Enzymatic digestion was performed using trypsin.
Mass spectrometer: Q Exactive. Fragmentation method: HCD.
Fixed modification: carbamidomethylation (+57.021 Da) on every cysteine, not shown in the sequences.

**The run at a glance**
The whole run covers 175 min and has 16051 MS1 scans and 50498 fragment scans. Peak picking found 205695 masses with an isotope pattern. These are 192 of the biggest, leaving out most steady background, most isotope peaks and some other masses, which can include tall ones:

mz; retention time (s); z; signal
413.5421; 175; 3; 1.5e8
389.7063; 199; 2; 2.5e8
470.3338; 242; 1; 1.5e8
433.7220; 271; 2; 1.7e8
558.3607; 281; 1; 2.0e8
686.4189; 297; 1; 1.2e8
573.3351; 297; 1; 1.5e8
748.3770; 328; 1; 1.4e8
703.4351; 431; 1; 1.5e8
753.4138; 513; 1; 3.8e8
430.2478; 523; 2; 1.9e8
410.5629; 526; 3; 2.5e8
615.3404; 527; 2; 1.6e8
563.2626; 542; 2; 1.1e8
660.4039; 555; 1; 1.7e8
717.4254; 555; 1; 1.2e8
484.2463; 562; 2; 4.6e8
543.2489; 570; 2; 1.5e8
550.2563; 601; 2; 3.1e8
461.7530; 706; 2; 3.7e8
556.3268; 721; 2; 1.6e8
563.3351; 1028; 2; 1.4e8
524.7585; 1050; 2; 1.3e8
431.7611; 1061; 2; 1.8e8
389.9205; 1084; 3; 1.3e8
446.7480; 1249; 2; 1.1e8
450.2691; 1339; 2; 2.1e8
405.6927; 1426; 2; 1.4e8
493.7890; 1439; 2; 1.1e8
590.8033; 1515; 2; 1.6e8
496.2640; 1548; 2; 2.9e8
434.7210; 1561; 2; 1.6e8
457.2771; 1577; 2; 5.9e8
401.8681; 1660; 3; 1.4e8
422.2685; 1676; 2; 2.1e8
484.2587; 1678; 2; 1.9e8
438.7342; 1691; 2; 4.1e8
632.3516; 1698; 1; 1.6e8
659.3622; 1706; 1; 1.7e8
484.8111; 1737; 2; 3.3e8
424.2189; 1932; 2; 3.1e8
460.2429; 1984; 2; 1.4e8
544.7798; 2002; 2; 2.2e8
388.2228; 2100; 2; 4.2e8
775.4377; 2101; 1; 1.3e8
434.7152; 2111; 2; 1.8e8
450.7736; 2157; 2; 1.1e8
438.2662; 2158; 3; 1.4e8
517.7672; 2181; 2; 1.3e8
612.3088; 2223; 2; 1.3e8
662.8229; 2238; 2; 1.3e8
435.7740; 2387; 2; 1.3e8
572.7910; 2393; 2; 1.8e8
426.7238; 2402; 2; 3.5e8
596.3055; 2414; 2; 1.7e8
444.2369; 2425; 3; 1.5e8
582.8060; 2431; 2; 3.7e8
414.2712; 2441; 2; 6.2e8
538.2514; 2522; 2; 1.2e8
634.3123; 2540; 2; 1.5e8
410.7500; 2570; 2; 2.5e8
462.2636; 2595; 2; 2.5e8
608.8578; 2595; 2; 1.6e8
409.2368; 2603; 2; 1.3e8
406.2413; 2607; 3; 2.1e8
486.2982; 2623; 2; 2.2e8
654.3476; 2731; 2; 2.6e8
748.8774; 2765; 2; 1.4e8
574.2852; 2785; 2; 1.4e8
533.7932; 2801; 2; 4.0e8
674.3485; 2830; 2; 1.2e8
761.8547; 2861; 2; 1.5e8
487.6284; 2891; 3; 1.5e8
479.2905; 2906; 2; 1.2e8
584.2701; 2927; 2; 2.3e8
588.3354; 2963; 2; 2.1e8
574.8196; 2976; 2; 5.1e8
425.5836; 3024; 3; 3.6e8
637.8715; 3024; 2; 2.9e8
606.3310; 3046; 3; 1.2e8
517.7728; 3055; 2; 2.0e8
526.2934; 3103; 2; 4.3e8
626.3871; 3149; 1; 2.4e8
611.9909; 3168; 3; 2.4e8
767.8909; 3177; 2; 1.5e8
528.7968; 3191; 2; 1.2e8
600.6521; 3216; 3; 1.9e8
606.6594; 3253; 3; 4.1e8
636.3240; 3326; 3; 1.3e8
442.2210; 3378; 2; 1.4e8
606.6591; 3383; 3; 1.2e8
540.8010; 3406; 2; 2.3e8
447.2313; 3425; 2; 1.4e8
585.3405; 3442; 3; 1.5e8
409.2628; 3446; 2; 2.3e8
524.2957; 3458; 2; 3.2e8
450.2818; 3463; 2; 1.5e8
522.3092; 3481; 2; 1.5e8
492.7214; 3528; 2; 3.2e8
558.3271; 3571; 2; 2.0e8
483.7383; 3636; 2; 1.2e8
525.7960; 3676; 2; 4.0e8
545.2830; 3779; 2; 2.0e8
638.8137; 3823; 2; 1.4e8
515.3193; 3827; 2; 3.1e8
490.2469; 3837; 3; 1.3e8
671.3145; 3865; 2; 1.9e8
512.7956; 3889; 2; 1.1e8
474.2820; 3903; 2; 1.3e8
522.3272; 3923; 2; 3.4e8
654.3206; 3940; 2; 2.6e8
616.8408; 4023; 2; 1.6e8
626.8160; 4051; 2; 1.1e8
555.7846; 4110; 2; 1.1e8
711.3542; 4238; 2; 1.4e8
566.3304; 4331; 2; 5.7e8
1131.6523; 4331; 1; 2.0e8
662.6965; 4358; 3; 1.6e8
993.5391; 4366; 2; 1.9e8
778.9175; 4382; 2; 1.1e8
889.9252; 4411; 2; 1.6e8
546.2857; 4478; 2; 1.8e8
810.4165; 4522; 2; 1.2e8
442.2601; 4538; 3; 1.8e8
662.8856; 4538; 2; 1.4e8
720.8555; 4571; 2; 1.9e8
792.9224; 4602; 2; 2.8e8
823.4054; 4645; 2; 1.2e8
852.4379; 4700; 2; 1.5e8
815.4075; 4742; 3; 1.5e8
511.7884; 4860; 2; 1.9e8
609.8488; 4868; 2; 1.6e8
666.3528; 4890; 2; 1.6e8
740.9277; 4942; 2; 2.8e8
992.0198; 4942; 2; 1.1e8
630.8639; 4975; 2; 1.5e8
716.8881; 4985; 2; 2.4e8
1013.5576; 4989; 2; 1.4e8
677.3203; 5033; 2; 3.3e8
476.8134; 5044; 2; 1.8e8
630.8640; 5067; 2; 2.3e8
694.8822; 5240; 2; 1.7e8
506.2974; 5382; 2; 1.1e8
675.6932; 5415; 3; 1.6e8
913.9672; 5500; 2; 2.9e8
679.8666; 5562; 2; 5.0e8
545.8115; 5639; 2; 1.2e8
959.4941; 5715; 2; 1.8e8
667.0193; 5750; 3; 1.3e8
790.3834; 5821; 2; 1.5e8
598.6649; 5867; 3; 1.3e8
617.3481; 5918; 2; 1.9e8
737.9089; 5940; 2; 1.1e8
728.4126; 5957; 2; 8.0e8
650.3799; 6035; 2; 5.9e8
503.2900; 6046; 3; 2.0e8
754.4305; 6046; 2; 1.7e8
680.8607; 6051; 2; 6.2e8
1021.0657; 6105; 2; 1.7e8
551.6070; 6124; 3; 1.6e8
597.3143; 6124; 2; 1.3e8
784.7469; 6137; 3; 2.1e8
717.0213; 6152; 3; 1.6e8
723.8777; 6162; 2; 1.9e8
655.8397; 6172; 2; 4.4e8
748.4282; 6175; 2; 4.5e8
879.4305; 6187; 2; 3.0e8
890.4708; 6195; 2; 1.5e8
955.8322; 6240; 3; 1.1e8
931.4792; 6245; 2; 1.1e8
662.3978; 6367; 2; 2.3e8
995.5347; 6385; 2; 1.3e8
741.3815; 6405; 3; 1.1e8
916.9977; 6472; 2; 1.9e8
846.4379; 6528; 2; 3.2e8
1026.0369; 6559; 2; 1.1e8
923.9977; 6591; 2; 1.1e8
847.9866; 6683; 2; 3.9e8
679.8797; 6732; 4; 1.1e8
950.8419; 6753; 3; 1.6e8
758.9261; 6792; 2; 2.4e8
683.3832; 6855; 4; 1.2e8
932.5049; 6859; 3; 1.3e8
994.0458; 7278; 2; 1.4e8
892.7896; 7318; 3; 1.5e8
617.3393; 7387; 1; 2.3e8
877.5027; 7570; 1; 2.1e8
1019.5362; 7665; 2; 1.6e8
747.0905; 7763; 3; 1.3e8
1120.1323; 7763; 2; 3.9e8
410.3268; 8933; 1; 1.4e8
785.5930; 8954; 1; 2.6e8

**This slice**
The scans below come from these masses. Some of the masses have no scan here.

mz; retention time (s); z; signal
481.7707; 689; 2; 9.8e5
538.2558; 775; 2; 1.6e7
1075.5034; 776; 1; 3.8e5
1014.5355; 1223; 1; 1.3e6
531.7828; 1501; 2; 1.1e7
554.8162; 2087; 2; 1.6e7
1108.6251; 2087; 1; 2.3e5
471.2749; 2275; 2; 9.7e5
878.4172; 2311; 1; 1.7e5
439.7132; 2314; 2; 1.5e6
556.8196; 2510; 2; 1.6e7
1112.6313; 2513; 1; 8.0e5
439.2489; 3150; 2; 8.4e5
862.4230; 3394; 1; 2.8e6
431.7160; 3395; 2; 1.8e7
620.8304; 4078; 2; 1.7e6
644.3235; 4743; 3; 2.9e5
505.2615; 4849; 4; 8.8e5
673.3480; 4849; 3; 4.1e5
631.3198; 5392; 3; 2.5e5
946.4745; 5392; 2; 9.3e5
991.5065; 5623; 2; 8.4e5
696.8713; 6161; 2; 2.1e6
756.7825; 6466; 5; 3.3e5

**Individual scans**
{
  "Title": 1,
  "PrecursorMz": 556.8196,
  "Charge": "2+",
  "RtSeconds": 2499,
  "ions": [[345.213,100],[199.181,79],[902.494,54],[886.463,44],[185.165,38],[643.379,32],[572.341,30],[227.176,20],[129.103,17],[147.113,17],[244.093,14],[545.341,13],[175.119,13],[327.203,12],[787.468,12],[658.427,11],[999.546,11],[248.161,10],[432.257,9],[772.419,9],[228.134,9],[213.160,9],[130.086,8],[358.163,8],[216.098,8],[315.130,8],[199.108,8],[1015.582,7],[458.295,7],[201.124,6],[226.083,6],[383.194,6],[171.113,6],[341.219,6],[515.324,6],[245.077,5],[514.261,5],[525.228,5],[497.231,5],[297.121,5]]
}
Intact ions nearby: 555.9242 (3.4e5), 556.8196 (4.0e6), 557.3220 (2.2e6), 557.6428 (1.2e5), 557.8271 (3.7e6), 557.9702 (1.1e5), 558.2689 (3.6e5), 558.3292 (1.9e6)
Fragment ions: 147.113: y1 +K, 248.161: y2 +T, 345.213: y3 +P, 458.295: y4 +L, 515.324: y5 +G, 572.341: y6 +G, 643.379: y7 +A, 772.419: y8 +E, 886.463: y9 +N, 999.546: y10 +L, 227.176: b2 +IL, 341.219: b3 +N, 129.103: y1-H2O, 130.086: y1-NH3, 327.203: y3-H2O, 199.181: a2, 171.113: int GL, 199.108: int PT, 216.098: int NE-CO, 226.083: int NE-H2O, 228.134: int LN, 244.093: int NE, 297.121: int NEA-H2O, 315.130: int NEA
Peptide: ILNEAGGLPTK
How sure: 0.99

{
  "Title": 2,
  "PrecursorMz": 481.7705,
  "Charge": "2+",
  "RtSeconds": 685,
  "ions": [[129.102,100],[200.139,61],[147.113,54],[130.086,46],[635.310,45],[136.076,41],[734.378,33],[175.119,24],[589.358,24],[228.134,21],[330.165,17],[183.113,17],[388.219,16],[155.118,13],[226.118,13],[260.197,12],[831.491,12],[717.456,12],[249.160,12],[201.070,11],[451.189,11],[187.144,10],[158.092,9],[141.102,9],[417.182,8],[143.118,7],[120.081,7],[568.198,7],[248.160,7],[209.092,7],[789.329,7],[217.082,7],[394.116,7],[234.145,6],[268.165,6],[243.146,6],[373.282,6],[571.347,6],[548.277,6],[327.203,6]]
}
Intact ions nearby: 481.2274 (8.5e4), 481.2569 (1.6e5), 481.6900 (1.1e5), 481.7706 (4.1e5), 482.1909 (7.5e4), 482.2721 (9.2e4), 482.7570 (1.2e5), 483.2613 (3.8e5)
Fragment ions: 147.113: y1 +K, 260.197: y2 +I, 373.282: y3 +L, 589.358: y5 +SE, 717.456: y6 +K, 831.491: y7 +N, 129.102: y1-H2O, 130.086: y1-NH3, 571.347: y5-H2O, 330.165: int SEL
Peptide: MNKSELIK
How sure: 0.99

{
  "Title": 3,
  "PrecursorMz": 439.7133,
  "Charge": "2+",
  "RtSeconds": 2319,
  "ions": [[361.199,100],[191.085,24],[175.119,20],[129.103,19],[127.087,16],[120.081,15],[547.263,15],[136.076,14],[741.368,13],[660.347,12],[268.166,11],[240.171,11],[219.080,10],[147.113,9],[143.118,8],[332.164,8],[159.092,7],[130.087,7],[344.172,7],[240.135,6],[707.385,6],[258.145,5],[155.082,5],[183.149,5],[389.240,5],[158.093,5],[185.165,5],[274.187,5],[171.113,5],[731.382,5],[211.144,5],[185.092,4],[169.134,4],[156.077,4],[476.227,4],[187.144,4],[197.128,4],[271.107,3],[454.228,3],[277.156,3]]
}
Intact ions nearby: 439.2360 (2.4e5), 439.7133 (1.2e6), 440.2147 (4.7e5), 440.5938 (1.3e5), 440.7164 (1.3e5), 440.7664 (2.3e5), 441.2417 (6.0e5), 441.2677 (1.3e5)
Fragment ions: 175.119: y1 +R, 361.199: y2 +W, 476.227: y3 +D, 547.263: y4 +A, 660.347: y5 +I, 731.382: y6 +A, 219.080: b2 +M[+15.9949]A, 332.164: b3 +I, 158.093: y1-NH3, 344.172: y2-NH3, 155.082: b2-CH4SO, 268.166: b3-CH4SO, 454.228: b5-CH4SO, 191.085: a2, 159.092: imm. W
Peptide: M[+15.9949]AIADWR
How sure: 0.99

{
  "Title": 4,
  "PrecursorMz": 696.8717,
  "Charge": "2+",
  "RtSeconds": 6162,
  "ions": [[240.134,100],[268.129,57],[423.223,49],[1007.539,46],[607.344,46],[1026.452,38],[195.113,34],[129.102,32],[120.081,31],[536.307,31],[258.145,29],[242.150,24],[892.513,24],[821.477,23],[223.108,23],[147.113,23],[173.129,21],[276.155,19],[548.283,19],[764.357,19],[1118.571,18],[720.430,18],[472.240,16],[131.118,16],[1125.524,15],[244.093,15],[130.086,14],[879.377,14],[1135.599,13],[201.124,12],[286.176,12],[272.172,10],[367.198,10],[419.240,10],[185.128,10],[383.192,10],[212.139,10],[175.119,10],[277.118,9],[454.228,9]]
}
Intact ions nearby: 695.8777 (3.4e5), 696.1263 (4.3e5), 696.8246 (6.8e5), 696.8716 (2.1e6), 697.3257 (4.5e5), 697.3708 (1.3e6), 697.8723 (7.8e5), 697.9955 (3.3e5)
Fragment ions: 147.113: y1 +K, 276.155: y2 +E, 423.223: y3 +F, 536.307: y4 +L, 607.344: y5 +A, 720.430: y6 +I, 821.477: y7 +T, 892.513: y8 +A, 1007.539: y9 +D, 1135.599: y10 +Q, 258.145: b3 +GSL, 129.102: y1-H2O, 130.086: y1-NH3, 1118.571: y10-NH3, 240.134: b3-H2O, 173.129: int SL-CO, 185.128: int IA, 201.124: int SL, 242.150: int LQ, 244.093: int QD, 277.118: int FE, 286.176: int ATI, 120.081: imm. F
Peptide: GSLQDATIALFEK
How sure: 0.99

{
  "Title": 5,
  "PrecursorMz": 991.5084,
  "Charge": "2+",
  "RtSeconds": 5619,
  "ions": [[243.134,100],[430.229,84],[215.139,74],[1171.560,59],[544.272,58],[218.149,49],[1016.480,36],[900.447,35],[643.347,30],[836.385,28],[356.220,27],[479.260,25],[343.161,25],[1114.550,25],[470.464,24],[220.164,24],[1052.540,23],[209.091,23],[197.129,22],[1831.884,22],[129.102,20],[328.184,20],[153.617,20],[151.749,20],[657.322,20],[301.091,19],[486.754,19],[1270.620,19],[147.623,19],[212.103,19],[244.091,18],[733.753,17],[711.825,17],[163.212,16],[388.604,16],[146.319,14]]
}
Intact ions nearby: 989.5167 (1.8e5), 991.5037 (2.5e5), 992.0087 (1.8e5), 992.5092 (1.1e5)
Fragment ions: 218.149: y2 +AK, 430.229: y4 +PD, 544.272: y5 +N, 643.347: y6 +V, 900.447: y9 +AGE, 1114.550: y11 +VD, 1171.560: y12 +G, 243.134: b2 +EI, 356.220: b3 +I, 129.102: y1-H2O, 215.139: a2, 212.103: int NP, 244.091: int DQ, 328.184: int IVD, 343.161: int VDQ
Peptide: EIIVDQLGVDAGEVNPDAK
How sure: 0.99

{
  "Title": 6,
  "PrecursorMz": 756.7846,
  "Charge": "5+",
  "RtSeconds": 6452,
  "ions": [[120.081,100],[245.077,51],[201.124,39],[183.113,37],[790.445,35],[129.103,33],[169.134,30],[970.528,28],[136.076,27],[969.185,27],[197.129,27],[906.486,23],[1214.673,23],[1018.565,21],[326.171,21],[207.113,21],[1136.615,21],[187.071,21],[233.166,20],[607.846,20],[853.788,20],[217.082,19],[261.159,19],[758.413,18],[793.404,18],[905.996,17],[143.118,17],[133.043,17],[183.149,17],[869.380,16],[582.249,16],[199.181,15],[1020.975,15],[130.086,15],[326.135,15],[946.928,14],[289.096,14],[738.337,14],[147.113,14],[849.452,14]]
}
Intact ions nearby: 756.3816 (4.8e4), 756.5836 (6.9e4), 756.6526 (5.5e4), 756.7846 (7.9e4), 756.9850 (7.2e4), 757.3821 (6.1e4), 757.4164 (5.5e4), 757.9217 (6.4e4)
Fragment ions: 849.452: y15(2+), 905.996: y16(2+) +L, 1136.615: y20(2+), 326.135: b3-H2O, 201.124: a2, 326.171: int IDP, 120.081: imm. F, 133.043: imm. C(cam), 136.076: imm. Y
Peptide: EVDEICQSFLGIDPVHQLIPVRPTQHYSMGGVR via the M+2 peak
How sure: 0.60
Alternative assignments: SETVKPDDPCLARSHFQLIATPQNALDAAAVKCR - 0.10
Different peptides fit this precursor.

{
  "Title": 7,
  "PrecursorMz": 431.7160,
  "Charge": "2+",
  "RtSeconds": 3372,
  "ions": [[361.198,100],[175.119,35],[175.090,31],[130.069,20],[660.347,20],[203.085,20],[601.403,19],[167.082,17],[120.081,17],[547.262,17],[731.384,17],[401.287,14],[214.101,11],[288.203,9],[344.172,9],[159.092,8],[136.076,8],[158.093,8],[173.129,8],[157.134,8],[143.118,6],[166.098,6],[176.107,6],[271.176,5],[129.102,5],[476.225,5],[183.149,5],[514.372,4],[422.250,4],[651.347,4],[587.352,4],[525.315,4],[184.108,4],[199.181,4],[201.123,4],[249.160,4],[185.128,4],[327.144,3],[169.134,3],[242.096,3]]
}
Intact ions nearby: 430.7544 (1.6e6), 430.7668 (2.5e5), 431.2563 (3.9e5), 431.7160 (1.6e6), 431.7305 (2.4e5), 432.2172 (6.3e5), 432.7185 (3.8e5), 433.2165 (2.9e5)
Relative to scan 3, the neutral mass is about 15.99 Da lighter. Recurring here: scan 3's y1, y2, y3, y4, y5 and y6. Moved by the same mass: that scan's b2 to 203.085.
Fragment ions: 175.119: y1 +R, 361.198: y2 +W, 476.225: y3 +D, 547.262: y4 +A, 660.347: y5 +I, 731.384: y6 +A, 203.085: b2 +MA, 158.093: y1-NH3, 344.172: y2-NH3, 175.090: a2, 157.134: int AI-CO, 185.128: int AI, 159.092: imm. W
Peptide: MAIADWR
How sure: 0.99

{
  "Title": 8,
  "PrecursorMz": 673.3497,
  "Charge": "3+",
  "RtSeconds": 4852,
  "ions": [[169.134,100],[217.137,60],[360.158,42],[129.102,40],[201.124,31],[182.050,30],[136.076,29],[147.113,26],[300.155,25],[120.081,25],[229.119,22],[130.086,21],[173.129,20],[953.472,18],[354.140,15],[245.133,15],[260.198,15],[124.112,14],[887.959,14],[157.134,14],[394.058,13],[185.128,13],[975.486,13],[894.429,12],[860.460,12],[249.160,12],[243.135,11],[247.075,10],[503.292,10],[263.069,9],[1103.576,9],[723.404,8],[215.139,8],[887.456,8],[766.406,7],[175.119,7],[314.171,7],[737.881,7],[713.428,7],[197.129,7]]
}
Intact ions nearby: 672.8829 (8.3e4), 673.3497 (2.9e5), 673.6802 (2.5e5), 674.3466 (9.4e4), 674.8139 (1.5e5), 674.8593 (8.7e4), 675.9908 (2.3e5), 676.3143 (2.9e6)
Fragment ions: 147.113: y1 +K, 260.198: y2 +L, 723.404: y7, 860.460: y8 +H, 975.486: y9 +D, 1103.576: y10 +K, 737.881: y13(2+) +LEE, 887.456: y16(2+) +DLA, 245.133: b2 +LM, 360.158: b3 +D, 129.102: y1-H2O, 130.086: y1-NH3, 217.137: a2, 300.155: int DLA, 314.171: int ALE, 120.081: imm. F, 887.959: y16(2+) 13C
Peptide: LMDLALEEKDHGTASFLK
How sure: 0.99

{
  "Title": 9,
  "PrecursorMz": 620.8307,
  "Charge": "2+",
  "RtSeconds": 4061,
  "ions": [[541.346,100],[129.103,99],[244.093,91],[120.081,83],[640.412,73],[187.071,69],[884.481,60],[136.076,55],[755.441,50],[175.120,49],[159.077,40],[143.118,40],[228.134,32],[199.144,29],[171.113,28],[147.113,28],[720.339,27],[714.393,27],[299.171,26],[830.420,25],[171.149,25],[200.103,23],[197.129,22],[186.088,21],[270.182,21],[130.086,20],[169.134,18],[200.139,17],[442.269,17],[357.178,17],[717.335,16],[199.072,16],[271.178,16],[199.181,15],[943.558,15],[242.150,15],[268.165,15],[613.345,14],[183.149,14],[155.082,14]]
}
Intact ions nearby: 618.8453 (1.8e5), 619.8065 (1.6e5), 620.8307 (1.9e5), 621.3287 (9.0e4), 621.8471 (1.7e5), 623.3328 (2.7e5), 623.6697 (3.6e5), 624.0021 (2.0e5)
Fragment ions: 175.120: y1 +R, 541.346: y5, 640.412: y6 +V, 755.441: y7 +D, 884.481: y8 +E, 187.071: b2 +DA, 244.093: b3 +G, 357.178: b4 +L, 159.077: a2, 242.150: int AGL, 268.165: int PVA, 270.182: int VAV
Peptide: DAGLEDVPVAVR
How sure: 0.99

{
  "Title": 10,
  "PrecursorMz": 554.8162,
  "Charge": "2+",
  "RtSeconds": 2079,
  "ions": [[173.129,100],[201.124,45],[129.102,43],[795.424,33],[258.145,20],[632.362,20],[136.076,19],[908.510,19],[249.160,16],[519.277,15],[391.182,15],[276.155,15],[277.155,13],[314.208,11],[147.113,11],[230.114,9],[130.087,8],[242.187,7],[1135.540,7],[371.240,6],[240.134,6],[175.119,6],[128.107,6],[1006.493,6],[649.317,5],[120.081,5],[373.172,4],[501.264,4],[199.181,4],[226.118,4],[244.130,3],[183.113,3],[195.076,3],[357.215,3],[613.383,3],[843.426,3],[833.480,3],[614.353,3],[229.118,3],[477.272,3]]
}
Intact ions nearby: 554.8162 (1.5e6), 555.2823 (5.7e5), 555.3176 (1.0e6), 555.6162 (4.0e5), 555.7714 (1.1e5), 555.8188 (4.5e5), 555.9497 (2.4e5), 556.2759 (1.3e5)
Fragment ions: 147.113: y1 +K, 276.155: y2 +E, 391.182: y3 +D, 519.277: y4 +K, 632.362: y5 +L, 795.424: y6 +Y, 908.510: y7 +L, 201.124: b2 +SL, 314.208: b3 +L, 477.272: b4 +Y, 833.480: b7 +LKD, 129.102: y1-H2O, 130.087: y1-NH3, 258.145: y2-H2O, 373.172: y3-H2O, 501.264: y4-H2O, 614.353: y5-H2O, 183.113: b2-H2O, 173.129: a2, 242.187: int LK, 244.130: int KD, 249.160: int LY-CO, 277.155: int LY, 357.215: int LKD, 136.076: imm. Y
Peptide: SLLYLKDEK
How sure: 0.99

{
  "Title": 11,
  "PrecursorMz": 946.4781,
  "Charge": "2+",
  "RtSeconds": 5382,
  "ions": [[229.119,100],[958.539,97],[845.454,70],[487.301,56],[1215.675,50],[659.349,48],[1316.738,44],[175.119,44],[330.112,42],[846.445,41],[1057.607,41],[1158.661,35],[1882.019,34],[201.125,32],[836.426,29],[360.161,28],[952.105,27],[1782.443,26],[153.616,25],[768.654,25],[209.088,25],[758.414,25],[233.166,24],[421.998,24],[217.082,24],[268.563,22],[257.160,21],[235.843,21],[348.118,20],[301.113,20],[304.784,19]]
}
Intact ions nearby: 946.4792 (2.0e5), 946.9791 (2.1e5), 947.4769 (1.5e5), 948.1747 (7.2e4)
Fragment ions: 175.119: y1 +R, 487.301: y4 +QIA, 659.349: y6 +GD, 758.414: y7 +V, 845.454: y8 +S, 958.539: y9 +L, 1057.607: y10 +V, 1158.661: y11 +T, 1215.675: y12 +G, 1316.738: y13 +T, 229.119: b2 +VE, 360.161: b3 +M, 201.125: a2, 217.082: int SE, 301.113: int GDQ
Peptide: VEMSETGTVLSVGDQIAR
How sure: 0.99

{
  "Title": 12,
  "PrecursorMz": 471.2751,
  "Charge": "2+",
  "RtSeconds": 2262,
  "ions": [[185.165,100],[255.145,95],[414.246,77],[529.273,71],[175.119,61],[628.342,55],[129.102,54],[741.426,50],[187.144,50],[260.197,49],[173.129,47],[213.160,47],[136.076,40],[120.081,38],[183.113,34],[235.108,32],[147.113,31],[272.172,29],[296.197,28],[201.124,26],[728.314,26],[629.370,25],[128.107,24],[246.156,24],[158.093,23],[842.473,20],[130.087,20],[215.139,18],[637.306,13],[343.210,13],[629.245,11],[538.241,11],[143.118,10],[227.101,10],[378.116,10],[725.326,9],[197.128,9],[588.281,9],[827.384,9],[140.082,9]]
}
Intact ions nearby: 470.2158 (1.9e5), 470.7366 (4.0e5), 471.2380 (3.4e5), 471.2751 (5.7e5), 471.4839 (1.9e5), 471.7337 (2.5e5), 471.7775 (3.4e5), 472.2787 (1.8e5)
Fragment ions: 175.119: y1 +R, 272.172: y2 +P, 343.210: y3 +A, 414.246: y4 +A, 529.273: y5 +D, 628.342: y6 +V, 741.426: y7 +L, 842.473: y8 +T, 201.124: b2 +VT, 158.093: y1-NH3, 255.145: y2-NH3, 183.113: b2-H2O, 296.197: b3-H2O, 173.129: a2, 185.165: int LV-CO, 187.144: int TL-CO, 197.128: int TL-H2O, 213.160: int LV, 215.139: int TL
Peptide: VTLVDAAPR
How sure: 0.99

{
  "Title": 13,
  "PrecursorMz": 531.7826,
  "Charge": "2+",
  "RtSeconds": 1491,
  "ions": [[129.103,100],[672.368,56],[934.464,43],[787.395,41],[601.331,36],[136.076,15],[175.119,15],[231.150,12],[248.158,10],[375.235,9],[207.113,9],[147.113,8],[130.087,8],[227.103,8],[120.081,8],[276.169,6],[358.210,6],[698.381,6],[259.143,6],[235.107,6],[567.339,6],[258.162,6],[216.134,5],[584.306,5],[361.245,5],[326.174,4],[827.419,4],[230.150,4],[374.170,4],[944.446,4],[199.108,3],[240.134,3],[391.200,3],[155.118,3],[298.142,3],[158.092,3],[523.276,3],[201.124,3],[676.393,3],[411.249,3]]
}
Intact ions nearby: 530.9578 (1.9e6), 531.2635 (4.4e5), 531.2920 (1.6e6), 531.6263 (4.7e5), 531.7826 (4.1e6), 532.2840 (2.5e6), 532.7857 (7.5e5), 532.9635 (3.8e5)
Fragment ions: -
Peptide: unknown

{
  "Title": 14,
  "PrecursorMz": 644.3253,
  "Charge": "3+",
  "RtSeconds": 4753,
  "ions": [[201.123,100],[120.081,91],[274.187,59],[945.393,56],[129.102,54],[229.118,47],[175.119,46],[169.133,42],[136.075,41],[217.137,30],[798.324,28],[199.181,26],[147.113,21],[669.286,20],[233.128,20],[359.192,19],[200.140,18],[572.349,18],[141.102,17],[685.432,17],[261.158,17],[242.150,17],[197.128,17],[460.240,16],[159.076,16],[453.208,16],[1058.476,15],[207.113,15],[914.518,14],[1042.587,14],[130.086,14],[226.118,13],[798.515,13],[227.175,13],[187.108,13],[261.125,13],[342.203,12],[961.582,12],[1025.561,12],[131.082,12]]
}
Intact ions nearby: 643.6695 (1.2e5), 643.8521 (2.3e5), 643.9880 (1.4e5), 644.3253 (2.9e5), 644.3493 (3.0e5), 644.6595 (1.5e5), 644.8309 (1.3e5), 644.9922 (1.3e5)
Fragment ions: 175.119: y1 +R, 274.187: y2 +V, 120.081: imm. F, 136.075: imm. Y
Peptide: KLYVGNLSFSSTEDDVR via the M+1 peak
How sure: 0.45

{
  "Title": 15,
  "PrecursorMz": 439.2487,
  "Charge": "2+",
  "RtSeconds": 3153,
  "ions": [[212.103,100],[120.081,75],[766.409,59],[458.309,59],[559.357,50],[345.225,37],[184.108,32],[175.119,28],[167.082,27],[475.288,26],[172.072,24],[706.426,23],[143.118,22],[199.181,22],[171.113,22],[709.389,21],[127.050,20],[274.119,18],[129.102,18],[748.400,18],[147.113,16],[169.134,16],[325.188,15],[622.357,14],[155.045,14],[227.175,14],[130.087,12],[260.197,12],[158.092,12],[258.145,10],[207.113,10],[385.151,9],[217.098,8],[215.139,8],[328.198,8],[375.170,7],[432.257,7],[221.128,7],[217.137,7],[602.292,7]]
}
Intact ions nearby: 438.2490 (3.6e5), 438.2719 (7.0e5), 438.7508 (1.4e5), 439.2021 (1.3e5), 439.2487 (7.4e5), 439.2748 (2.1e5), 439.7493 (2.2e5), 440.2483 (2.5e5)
Fragment ions: 175.119: y1 +R, 345.225: y3 +GI, 458.309: y4 +L, 559.357: y5 +T, 706.426: y6 +F, 172.072: b2 +GN, 158.092: y1-NH3, 328.198: y3-NH3, 155.045: b2-NH3, 120.081: imm. F
Peptide: GNFTLGIR
How sure: 0.99

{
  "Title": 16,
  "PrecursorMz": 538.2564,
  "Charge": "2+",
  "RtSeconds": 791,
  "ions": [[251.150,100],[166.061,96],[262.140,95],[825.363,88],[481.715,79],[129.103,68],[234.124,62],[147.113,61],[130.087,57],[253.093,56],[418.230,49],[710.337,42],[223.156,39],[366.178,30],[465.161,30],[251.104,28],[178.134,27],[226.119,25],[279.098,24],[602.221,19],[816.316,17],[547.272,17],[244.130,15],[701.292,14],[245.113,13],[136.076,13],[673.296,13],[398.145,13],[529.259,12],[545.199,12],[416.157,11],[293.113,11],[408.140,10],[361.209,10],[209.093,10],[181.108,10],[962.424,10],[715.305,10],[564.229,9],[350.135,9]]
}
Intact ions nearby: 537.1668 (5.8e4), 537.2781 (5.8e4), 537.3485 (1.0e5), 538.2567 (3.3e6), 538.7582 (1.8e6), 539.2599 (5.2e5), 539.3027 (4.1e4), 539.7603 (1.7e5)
Fragment ions: 147.113: y1 +K, 262.140: y2 +D, 361.209: y3 +V, 418.230: y4 +G, 547.272: y5 +E, 710.337: y6 +Y, 825.363: y7 +D, 962.424: y8 +H, 481.715: y8(2+), 251.150: b2 +IH, 366.178: b3 +D, 715.305: b6 +YEG, 129.103: y1-H2O, 130.087: y1-NH3, 244.130: y2-H2O, 245.113: y2-NH3, 223.156: a2, 251.104: int DY-CO, 253.093: int HD, 279.098: int DY, 293.113: int YE, 350.135: int YEG, 408.140: int DYE, 416.157: int HDY, 465.161: int DYEG, 545.199: int HDYE, 136.076: imm. Y
Peptide: IHDYEGVDK
How sure: 0.99

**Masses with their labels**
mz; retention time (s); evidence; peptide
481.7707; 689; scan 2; MNKSELIK
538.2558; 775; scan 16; IHDYEGVDK
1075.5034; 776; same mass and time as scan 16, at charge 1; IHDYEGVDK
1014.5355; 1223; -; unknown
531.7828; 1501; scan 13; unknown
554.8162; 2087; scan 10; SLLYLKDEK
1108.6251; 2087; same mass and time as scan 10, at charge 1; SLLYLKDEK
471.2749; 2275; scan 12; VTLVDAAPR
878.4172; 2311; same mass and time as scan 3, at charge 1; M[+15.9949]AIADWR
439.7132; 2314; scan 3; M[+15.9949]AIADWR
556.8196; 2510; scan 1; ILNEAGGLPTK
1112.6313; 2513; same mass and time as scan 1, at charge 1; ILNEAGGLPTK
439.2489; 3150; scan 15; GNFTLGIR
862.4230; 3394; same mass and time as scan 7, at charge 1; MAIADWR
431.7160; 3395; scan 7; MAIADWR
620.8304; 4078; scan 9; DAGLEDVPVAVR
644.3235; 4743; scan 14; KLYVGNLSFSSTEDDVR via the M+1 peak (only a guess)
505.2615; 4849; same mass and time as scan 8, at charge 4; LMDLALEEKDHGTASFLK
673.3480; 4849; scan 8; LMDLALEEKDHGTASFLK
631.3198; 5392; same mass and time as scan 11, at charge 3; VEMSETGTVLSVGDQIAR
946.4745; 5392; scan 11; VEMSETGTVLSVGDQIAR
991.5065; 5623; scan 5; EIIVDQLGVDAGEVNPDAK
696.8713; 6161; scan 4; GSLQDATIALFEK
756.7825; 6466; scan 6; EVDEICQSFLGIDPVHQLIPVRPTQHYSMGGVR via the M+2 peak (uncertain)